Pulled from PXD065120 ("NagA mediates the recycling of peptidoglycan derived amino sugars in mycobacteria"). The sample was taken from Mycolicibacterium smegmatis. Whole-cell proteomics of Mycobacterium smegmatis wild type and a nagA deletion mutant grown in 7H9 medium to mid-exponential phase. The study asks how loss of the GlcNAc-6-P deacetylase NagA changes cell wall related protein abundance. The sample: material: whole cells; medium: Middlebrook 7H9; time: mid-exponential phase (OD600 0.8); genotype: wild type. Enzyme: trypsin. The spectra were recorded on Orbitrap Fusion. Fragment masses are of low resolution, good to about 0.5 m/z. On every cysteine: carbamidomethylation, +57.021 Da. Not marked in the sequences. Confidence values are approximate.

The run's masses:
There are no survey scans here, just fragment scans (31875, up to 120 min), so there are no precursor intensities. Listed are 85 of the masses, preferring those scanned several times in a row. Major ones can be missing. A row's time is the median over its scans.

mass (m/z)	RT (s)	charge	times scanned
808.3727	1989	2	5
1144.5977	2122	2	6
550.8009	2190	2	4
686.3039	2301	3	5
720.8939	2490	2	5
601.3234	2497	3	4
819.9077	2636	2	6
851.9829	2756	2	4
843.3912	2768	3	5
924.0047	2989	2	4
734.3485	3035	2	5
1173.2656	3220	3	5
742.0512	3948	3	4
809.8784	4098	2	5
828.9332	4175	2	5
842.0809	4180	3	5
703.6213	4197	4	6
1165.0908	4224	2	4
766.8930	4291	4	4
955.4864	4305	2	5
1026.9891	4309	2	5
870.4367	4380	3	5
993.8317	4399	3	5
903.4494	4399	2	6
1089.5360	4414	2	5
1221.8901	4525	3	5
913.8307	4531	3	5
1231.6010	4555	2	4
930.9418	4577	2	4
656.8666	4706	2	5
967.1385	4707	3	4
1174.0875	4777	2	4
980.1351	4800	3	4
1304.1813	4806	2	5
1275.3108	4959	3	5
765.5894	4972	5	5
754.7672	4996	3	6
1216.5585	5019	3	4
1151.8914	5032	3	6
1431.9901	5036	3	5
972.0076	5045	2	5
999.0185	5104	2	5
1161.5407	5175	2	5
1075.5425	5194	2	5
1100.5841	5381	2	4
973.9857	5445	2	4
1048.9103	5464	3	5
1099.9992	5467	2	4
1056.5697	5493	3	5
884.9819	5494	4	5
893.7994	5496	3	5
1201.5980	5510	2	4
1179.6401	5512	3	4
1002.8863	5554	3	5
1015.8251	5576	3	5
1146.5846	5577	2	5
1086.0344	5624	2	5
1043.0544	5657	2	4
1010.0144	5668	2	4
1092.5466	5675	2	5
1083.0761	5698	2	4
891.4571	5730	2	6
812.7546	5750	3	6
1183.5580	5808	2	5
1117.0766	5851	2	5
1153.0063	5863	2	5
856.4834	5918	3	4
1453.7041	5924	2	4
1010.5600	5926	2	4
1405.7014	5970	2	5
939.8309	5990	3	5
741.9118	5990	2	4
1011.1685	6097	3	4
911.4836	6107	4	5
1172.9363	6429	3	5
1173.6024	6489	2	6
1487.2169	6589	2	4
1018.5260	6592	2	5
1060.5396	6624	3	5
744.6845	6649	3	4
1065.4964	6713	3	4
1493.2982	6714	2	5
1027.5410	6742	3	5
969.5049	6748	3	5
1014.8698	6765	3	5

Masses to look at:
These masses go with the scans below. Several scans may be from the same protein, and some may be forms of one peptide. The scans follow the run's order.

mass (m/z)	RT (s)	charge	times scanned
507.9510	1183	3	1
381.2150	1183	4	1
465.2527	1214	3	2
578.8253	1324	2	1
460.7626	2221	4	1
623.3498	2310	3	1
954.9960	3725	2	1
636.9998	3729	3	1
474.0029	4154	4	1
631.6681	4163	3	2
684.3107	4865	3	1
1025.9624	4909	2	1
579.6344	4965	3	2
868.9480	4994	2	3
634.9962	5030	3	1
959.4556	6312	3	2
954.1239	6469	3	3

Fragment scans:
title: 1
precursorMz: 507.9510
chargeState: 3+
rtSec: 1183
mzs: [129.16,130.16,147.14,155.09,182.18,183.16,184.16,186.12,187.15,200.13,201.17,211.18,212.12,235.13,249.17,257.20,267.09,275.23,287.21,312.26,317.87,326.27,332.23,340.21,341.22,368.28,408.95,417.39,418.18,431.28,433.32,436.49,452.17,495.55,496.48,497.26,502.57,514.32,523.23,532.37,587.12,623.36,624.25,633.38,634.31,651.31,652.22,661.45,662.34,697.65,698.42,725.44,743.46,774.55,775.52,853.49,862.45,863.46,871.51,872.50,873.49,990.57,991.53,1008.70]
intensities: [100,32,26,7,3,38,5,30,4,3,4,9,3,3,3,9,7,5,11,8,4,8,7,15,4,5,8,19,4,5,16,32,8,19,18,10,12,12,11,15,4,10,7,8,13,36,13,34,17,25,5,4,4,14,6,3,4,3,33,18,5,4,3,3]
Explained peaks: {"147.14": "y1", "275.23": "y2", "332.23": "y3", "433.32": "y4", "532.37": "y5", "661.45": "y6", "774.55": "y7", "871.51": "y8", "436.49": "y8(2+)", "1008.70": "y9", "697.65": "y13(2+)", "200.13": "b2", "514.32": "b5", "651.31": "b6", "326.27": "b6(2+)", "431.28": "b8(2+)", "990.57": "b9", "129.16": "y1-H2O", "257.20": "y2-H2O", "182.18": "b2-H2O", "183.16": "b2-NH3", "368.28": "b4-NH3", "633.38": "b6-H2O", "634.31": "b6-NH3", "623.36": "a6", "652.22": "b6 iso1", "662.34": "y6 iso1", "775.52": "y7 iso1", "872.50": "y8 iso1"}
Proposed peptide: KANAEHPIEVTGKK - near certain

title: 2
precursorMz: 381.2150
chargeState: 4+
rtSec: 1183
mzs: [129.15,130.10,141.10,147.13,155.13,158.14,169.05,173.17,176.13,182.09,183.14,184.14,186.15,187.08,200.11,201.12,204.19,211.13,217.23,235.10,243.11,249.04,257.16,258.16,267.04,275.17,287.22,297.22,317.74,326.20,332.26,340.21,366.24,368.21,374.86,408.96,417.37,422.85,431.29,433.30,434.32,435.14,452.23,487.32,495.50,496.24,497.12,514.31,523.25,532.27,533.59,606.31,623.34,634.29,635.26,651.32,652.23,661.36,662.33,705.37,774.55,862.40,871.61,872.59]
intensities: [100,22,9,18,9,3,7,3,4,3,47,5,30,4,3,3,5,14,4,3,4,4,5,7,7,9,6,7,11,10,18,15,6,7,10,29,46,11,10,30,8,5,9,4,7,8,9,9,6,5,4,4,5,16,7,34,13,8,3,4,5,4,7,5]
Same neutral mass as scan 1, at another charge and at about the same time. Recurring here: that scan's y1, y2, y3, y4, y5, y6, y7 and y8.
Explained peaks: {"147.13": "y1", "275.17": "y2", "332.26": "y3", "433.30": "y4", "532.27": "y5", "661.36": "y6", "774.55": "y7", "871.61": "y8", "200.11": "b2", "514.31": "b5", "651.32": "b6", "326.20": "b6(2+)", "374.86": "b7(2+)", "431.29": "b8(2+)", "129.15": "y1-H2O", "183.14": "b2-NH3", "297.22": "b3-NH3", "368.21": "b4-NH3", "634.29": "b6-NH3", "496.24": "b5-H2O or b9(2+)", "434.32": "y4 iso1", "635.26": "b6-NH3 iso1", "652.23": "b6 iso1", "662.33": "y6 iso1"}
Proposed peptide: KANAEHPIEVTGKK - near certain

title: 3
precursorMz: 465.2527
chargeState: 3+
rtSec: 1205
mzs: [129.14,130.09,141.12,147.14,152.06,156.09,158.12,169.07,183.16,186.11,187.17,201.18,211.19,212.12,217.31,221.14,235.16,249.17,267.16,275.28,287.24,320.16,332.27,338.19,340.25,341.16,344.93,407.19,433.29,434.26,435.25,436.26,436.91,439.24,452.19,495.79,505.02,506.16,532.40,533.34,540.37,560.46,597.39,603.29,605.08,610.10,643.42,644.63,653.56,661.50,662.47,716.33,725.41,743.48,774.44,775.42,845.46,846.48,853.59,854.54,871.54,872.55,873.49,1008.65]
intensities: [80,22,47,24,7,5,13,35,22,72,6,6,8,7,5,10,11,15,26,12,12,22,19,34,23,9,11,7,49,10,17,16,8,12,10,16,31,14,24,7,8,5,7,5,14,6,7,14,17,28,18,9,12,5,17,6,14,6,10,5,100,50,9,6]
Compared with scan 2, the neutral mass is about 128.09 Da lighter. The peaks in common include that scan's y1, y2, y3, y4, y5, y6, y7 and y8.
Explained peaks: {"147.14": "y1", "275.28": "y2", "332.27": "y3", "433.29": "y4", "217.31": "y4(2+)", "532.40": "y5", "661.50": "y6", "774.44": "y7", "871.54": "y8", "1008.65": "y9", "505.02": "y9(2+)", "605.08": "y11(2+)", "186.11": "b2", "129.14": "y1-H2O", "643.42": "y6-H2O", "495.79": "y9-H2O(2+)", "169.07": "b2-NH3", "603.29": "b6-NH3", "716.33": "b7-NH3", "158.12": "a2", "434.26": "y4 iso1", "533.34": "y5 iso1", "775.42": "y7 iso1", "872.55": "y8 iso1"}
Proposed peptide: ANAEHPIEVTGKK - near certain

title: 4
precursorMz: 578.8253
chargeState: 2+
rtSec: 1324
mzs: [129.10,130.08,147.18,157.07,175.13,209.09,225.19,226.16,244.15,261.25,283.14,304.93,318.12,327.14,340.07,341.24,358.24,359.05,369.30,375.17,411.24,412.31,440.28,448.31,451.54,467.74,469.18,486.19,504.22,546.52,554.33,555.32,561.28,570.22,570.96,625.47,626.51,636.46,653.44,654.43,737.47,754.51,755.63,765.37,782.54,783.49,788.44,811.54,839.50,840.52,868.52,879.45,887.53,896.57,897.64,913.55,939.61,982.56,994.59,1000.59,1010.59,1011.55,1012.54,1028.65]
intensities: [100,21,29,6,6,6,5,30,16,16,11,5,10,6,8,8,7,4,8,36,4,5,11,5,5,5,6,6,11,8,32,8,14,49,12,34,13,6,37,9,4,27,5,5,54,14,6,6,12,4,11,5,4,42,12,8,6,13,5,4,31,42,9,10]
Explained peaks: {"147.18": "y1", "261.25": "y2", "318.12": "y3", "375.17": "y4", "504.22": "y5", "788.44": "y8", "887.53": "y9", "1000.59": "y10", "369.30": "b3", "440.28": "b4", "554.33": "b5", "653.44": "b6", "782.54": "b7", "839.50": "b8", "896.57": "b9", "1010.59": "b10", "244.15": "y2-NH3", "358.24": "y4-NH3", "486.19": "y5-H2O", "636.46": "b6-NH3", "879.45": "b9-NH3", "412.31": "a4", "754.51": "a7", "811.54": "a8", "868.52": "a9", "129.10": "a1 or y1-H2O", "982.56": "y10-H2O or a10", "570.22": "prec-H2O(2+)", "555.32": "b5 iso1", "654.43": "b6 iso1", "783.49": "b7 iso1", "840.52": "b8 iso1", "897.64": "b9 iso1"}
Proposed peptide: RLVANVEGGNK - near certain

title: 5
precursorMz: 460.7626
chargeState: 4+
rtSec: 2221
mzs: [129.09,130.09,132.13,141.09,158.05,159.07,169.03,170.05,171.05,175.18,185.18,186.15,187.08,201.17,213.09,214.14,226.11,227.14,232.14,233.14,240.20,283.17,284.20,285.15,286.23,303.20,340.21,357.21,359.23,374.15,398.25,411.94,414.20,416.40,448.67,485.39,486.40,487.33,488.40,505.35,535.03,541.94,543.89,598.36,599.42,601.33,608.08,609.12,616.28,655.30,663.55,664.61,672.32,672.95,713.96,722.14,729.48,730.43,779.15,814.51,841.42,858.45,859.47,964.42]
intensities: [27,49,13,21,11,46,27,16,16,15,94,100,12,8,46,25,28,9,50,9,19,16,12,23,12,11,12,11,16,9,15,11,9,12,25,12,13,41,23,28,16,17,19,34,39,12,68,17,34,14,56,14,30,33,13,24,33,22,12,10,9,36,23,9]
Explained peaks: {"303.20": "y2", "416.40": "y3", "487.33": "y4", "616.28": "y5", "729.48": "y6", "858.45": "y7", "608.08": "y11(2+)", "672.32": "y12(2+)", "722.14": "y13(2+)", "779.15": "y14(2+)", "814.51": "y15(2+)", "213.09": "b2", "129.09": "y1-H2O", "130.09": "y1-NH3", "285.15": "y2-H2O", "841.42": "y7-NH3", "185.18": "a2", "655.30": "a7", "398.25": "b4 or y3-H2O", "598.36": "y5-H2O or a6", "859.47": "y7 iso1"}
Proposed peptide: LVANVEGGNKELEALRK - near certain

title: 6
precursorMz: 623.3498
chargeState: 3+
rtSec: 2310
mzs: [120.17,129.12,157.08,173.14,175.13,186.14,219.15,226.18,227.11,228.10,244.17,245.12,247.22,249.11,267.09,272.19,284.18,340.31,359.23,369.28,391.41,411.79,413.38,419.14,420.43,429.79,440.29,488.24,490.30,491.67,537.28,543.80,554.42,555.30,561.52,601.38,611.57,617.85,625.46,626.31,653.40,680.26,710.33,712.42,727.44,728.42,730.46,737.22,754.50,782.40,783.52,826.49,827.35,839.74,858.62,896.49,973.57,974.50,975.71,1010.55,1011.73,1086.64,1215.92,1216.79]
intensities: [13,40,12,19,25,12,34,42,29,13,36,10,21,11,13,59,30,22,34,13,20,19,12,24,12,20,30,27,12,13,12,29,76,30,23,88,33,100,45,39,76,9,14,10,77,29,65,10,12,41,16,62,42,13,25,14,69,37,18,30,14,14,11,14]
Compared with scan 4, this peptide measures about 711.39 Da heavier. Recurring here: that scan's b3, b4, b5, b6, b7, b9 and b10. Shifted by that mass: that scan's y1 to 858.62 (y7 here), y4 to 1086.64 (y10 here).
Explained peaks: {"175.13": "y1", "359.23": "y3", "488.24": "y4", "601.38": "y5", "730.46": "y6", "858.62": "y7", "429.79": "y7(2+)", "1086.64": "y10", "543.80": "y10(2+)", "369.28": "b3", "440.29": "b4", "554.42": "b5", "653.40": "b6", "782.40": "b7", "420.43": "b8(2+)", "896.49": "b9", "1010.55": "b10", "157.08": "y1-H2O", "712.42": "y6-H2O", "537.28": "b5-NH3", "129.12": "a1", "754.50": "a7", "625.46": "b12-H2O(2+) or a6", "555.30": "b5 iso1", "783.52": "b7 iso1", "1011.73": "b10 iso1"}
Proposed peptide: RLVANVEGGNKELEALR - near certain

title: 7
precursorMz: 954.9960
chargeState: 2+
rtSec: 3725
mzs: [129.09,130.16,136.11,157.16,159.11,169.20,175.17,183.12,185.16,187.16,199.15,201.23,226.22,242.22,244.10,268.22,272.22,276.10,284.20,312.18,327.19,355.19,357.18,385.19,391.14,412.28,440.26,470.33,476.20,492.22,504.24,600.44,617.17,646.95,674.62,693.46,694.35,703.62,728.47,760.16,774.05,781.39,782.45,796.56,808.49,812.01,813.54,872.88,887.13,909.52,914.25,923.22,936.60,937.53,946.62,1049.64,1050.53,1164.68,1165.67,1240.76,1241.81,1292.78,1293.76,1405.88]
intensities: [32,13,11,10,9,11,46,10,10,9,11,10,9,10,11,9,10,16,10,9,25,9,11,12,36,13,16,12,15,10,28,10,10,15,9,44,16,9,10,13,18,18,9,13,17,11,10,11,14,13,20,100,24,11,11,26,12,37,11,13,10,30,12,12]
Explained peaks: {"175.17": "y1", "693.46": "y6", "808.49": "y7", "936.60": "y8", "1049.64": "y9", "1164.68": "y10", "1292.78": "y11", "646.95": "y11(2+)", "1405.88": "y12", "703.62": "y12(2+)", "760.16": "y13(2+)", "276.10": "b2", "391.14": "b3", "504.24": "b4", "157.16": "y1-H2O", "728.47": "b6-NH3", "476.20": "a4", "694.35": "y6 iso1", "937.53": "y8 iso1", "1050.53": "y9 iso1", "1165.67": "y10 iso1", "1293.76": "y11 iso1"}
Proposed peptide: M[Oxidation]QDILKDIQDGSFVKR - near certain

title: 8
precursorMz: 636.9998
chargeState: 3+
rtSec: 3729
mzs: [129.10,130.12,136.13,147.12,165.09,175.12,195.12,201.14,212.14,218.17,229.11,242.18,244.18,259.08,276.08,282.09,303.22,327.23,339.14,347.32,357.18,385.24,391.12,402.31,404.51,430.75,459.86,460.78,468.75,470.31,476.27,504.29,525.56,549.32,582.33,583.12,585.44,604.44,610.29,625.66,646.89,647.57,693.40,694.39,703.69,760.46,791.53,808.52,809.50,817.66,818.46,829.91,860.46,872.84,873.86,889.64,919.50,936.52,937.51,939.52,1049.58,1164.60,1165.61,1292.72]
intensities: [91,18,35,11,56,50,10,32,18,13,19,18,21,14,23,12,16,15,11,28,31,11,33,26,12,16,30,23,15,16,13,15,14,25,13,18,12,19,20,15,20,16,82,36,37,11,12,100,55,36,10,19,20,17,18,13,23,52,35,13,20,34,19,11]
Same neutral mass as scan 7, at another charge and at about the same time. Shared peaks include scan 7's y6, y7, y8, y9, y10, y11, y11(2+) and y12(2+).
Explained peaks: {"175.12": "y1", "303.22": "y2", "402.31": "y3", "549.32": "y4", "693.40": "y6", "347.32": "y6(2+)", "808.52": "y7", "936.52": "y8", "468.75": "y8(2+)", "1049.58": "y9", "525.56": "y9(2+)", "1164.60": "y10", "583.12": "y10(2+)", "1292.72": "y11", "646.89": "y11(2+)", "703.69": "y12(2+)", "817.66": "y14(2+)", "276.08": "b2", "391.12": "b3", "504.29": "b4", "860.46": "b7", "430.75": "b7(2+)", "385.24": "y3-NH3", "919.50": "y8-NH3", "459.86": "y8-H2O(2+)", "259.08": "b2-NH3", "476.27": "a4", "694.39": "y6 iso1", "809.50": "y7 iso1", "937.51": "y8 iso1", "1165.61": "y10 iso1"}
Proposed peptide: M[Oxidation]QDILKDIQDGSFVKR - near certain

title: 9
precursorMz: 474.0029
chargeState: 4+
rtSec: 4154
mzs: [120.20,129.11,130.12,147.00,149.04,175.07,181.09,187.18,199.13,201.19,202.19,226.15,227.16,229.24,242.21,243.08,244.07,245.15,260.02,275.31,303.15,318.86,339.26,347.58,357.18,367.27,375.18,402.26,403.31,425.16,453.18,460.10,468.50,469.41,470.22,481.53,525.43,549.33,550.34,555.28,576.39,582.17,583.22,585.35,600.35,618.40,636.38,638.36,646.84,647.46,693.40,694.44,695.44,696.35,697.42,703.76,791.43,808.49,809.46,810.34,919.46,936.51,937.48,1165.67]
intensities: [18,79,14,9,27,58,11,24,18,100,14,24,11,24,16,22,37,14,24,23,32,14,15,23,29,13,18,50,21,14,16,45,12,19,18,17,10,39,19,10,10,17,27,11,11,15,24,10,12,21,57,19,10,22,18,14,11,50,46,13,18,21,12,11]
Compared with scan 7, the neutral mass is about 15.99 Da lighter. The peaks in common include scan 7's y1, y6, y7, y8 and y11(2+). Moved by the same mass: that scan's b2 to 260.02, b3 to 375.18.
Explained peaks: {"175.07": "y1", "303.15": "y2", "402.26": "y3", "549.33": "y4", "275.31": "y4(2+)", "636.38": "y5", "318.86": "y5(2+)", "693.40": "y6", "808.49": "y7", "936.51": "y8", "525.43": "y9(2+)", "646.84": "y11(2+)", "260.02": "b2", "375.18": "b3", "618.40": "y5-H2O", "791.43": "y7-NH3", "919.46": "y8-NH3", "243.08": "b2-NH3", "583.22": "b5-H2O or y10(2+)", "120.20": "imm. F", "694.44": "y6 iso1", "937.48": "y8 iso1"}
Proposed peptide: MQDILKDIQDGSFVKR - near certain

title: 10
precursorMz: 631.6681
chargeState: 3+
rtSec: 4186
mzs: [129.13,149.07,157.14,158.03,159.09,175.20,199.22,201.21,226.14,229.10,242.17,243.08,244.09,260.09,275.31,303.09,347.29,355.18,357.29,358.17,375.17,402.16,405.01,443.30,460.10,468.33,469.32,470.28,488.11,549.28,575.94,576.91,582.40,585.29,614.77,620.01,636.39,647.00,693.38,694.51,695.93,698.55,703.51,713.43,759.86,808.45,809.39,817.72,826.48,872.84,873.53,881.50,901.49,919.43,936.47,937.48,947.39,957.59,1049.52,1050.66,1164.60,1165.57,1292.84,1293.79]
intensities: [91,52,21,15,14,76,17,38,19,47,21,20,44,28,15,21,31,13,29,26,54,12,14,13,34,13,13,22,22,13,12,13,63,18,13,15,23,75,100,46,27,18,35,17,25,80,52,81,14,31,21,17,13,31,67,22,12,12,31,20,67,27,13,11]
The same neutral mass as scan 9, at another charge. The peaks in common include scan 9's y3, y4, y4(2+), y5, y6, y7, y8 and y11(2+).
Explained peaks: {"175.20": "y1", "303.09": "y2", "402.16": "y3", "549.28": "y4", "275.31": "y4(2+)", "636.39": "y5", "693.38": "y6", "808.45": "y7", "405.01": "y7(2+)", "936.47": "y8", "1049.52": "y9", "1164.60": "y10", "1292.84": "y11", "647.00": "y11(2+)", "703.51": "y12(2+)", "759.86": "y13(2+)", "817.72": "y14(2+)", "881.50": "y15(2+)", "260.09": "b2", "375.17": "b3", "488.11": "b4", "957.59": "b8", "157.14": "y1-H2O", "242.17": "b2-H2O", "826.48": "b7-H2O", "347.29": "y6(2+) or a3", "470.28": "b8-H2O(2+) or b4-H2O", "694.51": "y6 iso1", "809.39": "y7 iso1", "937.48": "y8 iso1", "1050.66": "y9 iso1", "1165.57": "y10 iso1", "1293.79": "y11 iso1"}
Proposed peptide: MQDILKDIQDGSFVKR - near certain

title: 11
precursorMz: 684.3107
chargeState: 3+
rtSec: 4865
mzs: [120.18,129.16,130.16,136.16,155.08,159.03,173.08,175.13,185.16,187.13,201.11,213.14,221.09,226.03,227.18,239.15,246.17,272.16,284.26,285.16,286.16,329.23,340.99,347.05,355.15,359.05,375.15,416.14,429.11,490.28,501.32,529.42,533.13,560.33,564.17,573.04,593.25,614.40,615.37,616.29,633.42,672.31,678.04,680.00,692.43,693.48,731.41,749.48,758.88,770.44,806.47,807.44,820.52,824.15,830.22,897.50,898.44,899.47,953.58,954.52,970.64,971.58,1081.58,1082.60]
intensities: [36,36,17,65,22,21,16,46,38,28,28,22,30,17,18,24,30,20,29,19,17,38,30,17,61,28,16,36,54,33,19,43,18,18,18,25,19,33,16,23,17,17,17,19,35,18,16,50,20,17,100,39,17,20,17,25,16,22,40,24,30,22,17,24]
Explained peaks: {"175.13": "y1", "272.16": "y2", "329.23": "y3", "416.14": "y4", "529.42": "y5", "692.43": "y6", "749.48": "y7", "806.47": "y8", "953.58": "y9", "1082.60": "y10", "246.17": "b2", "731.41": "y7-H2O", "614.40": "b11-H2O(2+)", "120.18": "imm. F", "136.16": "imm. Y", "693.48": "y6 iso1", "807.44": "y8 iso1", "954.52": "y9 iso1"}
Proposed peptide: MNYSVSDTAEFGGYLSGPR - near certain

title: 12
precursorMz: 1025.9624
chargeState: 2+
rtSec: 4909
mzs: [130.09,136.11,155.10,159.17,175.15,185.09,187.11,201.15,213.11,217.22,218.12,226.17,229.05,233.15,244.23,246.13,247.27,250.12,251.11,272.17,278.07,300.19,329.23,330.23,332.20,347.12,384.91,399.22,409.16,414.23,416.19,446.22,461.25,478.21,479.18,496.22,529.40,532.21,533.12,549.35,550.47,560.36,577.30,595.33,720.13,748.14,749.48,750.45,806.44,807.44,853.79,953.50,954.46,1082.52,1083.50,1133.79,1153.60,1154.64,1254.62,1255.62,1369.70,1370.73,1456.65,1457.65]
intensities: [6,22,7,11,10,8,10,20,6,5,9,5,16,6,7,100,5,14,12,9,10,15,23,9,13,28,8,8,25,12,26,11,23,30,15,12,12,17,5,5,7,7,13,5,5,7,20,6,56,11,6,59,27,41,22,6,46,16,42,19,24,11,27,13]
The same neutral mass as scan 11, at another charge. Shared peaks include scan 11's y2, y3, y4, y5, y7, y8, y9 and y10.
Explained peaks: {"175.15": "y1", "272.17": "y2", "329.23": "y3", "416.19": "y4", "529.40": "y5", "749.48": "y7", "806.44": "y8", "953.50": "y9", "1082.52": "y10", "1153.60": "y11", "1254.62": "y12", "1369.70": "y13", "1456.65": "y14", "246.13": "b2", "409.16": "b3", "496.22": "b4", "595.33": "b5", "399.22": "y4-NH3", "229.05": "b2-NH3", "478.21": "b4-H2O", "577.30": "b5-H2O", "218.12": "a2", "136.11": "imm. Y", "750.45": "y7 iso1", "807.44": "y8 iso1", "954.46": "y9 iso1", "1083.50": "y10 iso1", "1154.64": "y11 iso1", "1255.62": "y12 iso1", "1370.73": "y13 iso1", "1457.65": "y14 iso1"}
Proposed peptide: MNYSVSDTAEFGGYLSGPR - near certain

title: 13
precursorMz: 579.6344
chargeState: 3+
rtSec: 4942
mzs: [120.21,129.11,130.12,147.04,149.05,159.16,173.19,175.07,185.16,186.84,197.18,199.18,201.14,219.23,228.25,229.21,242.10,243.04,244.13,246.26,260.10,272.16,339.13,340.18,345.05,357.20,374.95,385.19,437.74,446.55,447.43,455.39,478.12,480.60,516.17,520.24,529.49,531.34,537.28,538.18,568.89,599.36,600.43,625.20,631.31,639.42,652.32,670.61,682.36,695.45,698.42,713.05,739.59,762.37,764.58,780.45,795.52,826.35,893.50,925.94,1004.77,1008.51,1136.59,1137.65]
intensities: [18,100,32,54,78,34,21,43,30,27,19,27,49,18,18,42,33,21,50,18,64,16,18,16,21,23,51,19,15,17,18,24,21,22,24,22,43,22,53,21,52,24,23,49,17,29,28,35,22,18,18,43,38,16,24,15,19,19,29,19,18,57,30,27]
Relative to scan 10, this peptide measures about 156.10 Da lighter. Shared peaks include scan 10's b2. Moved by the same mass, divided by the ion's charge: scan 10's y2 to 147.04 (y1 here), y3 to 246.26 (y2 here), y4(2+) to 197.18 (y3(2+) here), y6 to 537.28 (y5 here), y7 to 652.32 (y6 here).
Explained peaks: {"147.04": "y1", "246.26": "y2", "197.18": "y3(2+)", "537.28": "y5", "652.32": "y6", "780.45": "y7", "893.50": "y8", "447.43": "y8(2+)", "1008.51": "y9", "1136.59": "y10", "568.89": "y10(2+)", "625.20": "y11(2+)", "682.36": "y12(2+)", "739.59": "y13(2+)", "260.10": "b2", "129.11": "y1-H2O", "228.25": "y2-H2O", "520.24": "y5-NH3", "762.37": "y7-H2O", "242.10": "b2-H2O", "357.20": "b3-H2O", "120.21": "imm. F", "538.18": "y5 iso1", "1137.65": "y10 iso1"}
Proposed peptide: MQDILKDIQDGSFVK - near certain

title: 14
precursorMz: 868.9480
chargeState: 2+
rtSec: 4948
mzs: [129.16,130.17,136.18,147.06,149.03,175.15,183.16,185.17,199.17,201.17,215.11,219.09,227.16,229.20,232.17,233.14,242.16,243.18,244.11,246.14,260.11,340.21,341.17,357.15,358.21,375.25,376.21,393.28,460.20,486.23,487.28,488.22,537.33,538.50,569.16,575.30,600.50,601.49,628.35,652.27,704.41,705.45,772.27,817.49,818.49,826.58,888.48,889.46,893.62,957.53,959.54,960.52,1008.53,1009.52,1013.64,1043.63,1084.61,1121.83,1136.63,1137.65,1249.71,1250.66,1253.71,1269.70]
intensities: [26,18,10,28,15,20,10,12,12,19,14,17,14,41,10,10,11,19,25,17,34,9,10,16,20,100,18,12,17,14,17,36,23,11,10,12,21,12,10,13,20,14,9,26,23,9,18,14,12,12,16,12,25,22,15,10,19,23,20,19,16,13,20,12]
Same neutral mass as scan 13, at another charge and at about the same time. The peaks in common include that scan's b2, y1, y2, y5, y6, y8, y9 and y10.
Explained peaks: {"147.06": "y1", "246.14": "y2", "393.28": "y3", "537.33": "y5", "652.27": "y6", "893.62": "y8", "1008.53": "y9", "1136.63": "y10", "1249.71": "y11", "260.11": "b2", "488.22": "b4", "957.53": "b8", "129.16": "y1-H2O", "229.20": "y2-NH3", "242.16": "b2-H2O", "243.18": "b2-NH3", "357.15": "b3-H2O", "358.21": "b3-NH3", "232.17": "a2", "460.20": "a4", "375.25": "b3 or y3-H2O", "538.50": "y5 iso1", "1250.66": "y11 iso1"}
Proposed peptide: MQDILKDIQDGSFVK - near certain

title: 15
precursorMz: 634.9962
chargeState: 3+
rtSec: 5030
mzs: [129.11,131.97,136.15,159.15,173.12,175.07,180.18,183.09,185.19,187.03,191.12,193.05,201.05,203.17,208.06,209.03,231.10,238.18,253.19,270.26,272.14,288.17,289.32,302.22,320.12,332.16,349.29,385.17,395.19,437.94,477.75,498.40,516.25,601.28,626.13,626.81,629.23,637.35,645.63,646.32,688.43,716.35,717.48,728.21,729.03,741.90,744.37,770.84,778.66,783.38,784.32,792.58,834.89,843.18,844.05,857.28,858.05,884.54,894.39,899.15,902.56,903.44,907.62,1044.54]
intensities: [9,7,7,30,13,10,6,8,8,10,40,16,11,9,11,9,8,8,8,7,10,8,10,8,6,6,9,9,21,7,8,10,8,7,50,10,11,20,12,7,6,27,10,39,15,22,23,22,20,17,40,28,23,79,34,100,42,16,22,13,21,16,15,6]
Explained peaks: {"191.12": "y2", "320.12": "y3", "270.26": "b2", "385.17": "b3", "498.40": "b4", "716.35": "b6", "741.90": "b12(2+)", "792.58": "b13(2+)", "857.28": "b14(2+)", "907.62": "b15(2+)", "173.12": "y2-H2O", "302.22": "y3-H2O", "516.25": "y5-H2O", "253.19": "b2-NH3", "688.43": "a6", "884.54": "b7-H2O or y8-H2O", "902.56": "y8 or b7", "159.15": "imm. W", "717.48": "b6 iso1"}
Proposed peptide: LRDLMSWVDRPITETA - near certain

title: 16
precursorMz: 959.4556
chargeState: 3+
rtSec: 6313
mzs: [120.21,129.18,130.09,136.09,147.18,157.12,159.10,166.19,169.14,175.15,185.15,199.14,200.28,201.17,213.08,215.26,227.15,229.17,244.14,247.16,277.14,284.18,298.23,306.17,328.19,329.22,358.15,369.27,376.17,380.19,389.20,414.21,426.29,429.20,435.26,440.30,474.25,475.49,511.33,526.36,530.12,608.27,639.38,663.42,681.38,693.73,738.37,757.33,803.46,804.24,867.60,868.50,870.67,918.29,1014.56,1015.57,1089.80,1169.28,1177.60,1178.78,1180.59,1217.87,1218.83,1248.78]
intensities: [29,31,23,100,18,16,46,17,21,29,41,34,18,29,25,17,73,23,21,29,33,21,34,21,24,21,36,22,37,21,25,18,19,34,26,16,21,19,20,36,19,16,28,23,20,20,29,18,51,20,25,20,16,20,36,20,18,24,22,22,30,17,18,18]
Explained peaks: {"147.18": "y1", "389.20": "y3", "526.36": "y4", "639.38": "y5", "738.37": "y6", "867.60": "y7", "1014.56": "y8", "1177.60": "y9", "1248.78": "y10", "803.46": "y13(2+)", "159.10": "b2", "306.17": "b3", "435.26": "b4", "681.38": "b6", "129.18": "y1-H2O", "120.21": "imm. F", "136.09": "imm. Y", "1015.57": "y8 iso1"}
Proposed peptide: TGFEVM[Oxidation]VEAGYAPEMAYFEVLHELK - near certain

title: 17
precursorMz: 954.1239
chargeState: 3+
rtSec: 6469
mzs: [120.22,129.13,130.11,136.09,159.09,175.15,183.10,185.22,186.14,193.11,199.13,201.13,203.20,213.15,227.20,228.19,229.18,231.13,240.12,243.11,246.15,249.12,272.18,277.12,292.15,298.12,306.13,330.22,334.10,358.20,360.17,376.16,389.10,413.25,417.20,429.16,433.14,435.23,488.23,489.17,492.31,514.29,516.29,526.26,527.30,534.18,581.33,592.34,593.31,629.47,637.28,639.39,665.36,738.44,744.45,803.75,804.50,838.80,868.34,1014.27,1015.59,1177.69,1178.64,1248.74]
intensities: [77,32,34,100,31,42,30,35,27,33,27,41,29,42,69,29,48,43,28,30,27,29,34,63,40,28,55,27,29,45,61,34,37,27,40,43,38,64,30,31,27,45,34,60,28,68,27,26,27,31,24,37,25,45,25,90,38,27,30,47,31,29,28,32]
Relative to scan 16, this peptide measures about 16.00 Da lighter. Recurring here: scan 16's b3, b4, y3, y4, y5, y6, y9 and y10. Moved by the same mass: scan 16's b6 to 665.36.
Explained peaks: {"389.10": "y3", "526.26": "y4", "639.39": "y5", "738.44": "y6", "1177.69": "y9", "1248.74": "y10", "838.80": "y14(2+)", "159.09": "b2", "306.13": "b3", "435.23": "b4", "534.18": "b5", "665.36": "b6", "243.11": "y2-NH3", "637.28": "a6", "120.22": "imm. F", "136.09": "imm. Y", "527.30": "y4 iso1"}
Proposed peptide: TGFEVMVEAGYAPEMAYFEVLHELK - near certain

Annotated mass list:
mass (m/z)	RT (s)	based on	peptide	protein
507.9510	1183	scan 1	KANAEHPIEVTGKK	ilvC
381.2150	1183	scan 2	KANAEHPIEVTGKK	ilvC
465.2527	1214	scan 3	ANAEHPIEVTGKK	ilvC
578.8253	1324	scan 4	RLVANVEGGNK	ilvC
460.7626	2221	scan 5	LVANVEGGNKELEALRK	ilvC
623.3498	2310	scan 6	RLVANVEGGNKELEALR	ilvC
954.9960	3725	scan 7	M[Oxidation]QDILKDIQDGSFVKR	ilvC
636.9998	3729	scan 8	M[Oxidation]QDILKDIQDGSFVKR	ilvC
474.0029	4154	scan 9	MQDILKDIQDGSFVKR	ilvC
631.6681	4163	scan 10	MQDILKDIQDGSFVKR	ilvC
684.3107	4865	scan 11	MNYSVSDTAEFGGYLSGPR	ilvC
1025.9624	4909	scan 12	MNYSVSDTAEFGGYLSGPR	ilvC
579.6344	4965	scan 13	MQDILKDIQDGSFVK	ilvC
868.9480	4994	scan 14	MQDILKDIQDGSFVK	ilvC
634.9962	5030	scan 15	LRDLMSWVDRPITETA	ilvC
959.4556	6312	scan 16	TGFEVM[Oxidation]VEAGYAPEMAYFEVLHELK	ilvC
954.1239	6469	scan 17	TGFEVMVEAGYAPEMAYFEVLHELK	ilvC

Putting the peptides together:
- Scans 1, 2, 3, 4, 5, 6, 7, 8, 9, 10, 11, 12, 13, 14, 15, 16 and 17: 10 peptides of Ketol-acid reductoisomerase (NADP(+)) (ilvC, A0QUX8). These scans cover residues 210-234, 248-266 and 276-337 of its 337 residues.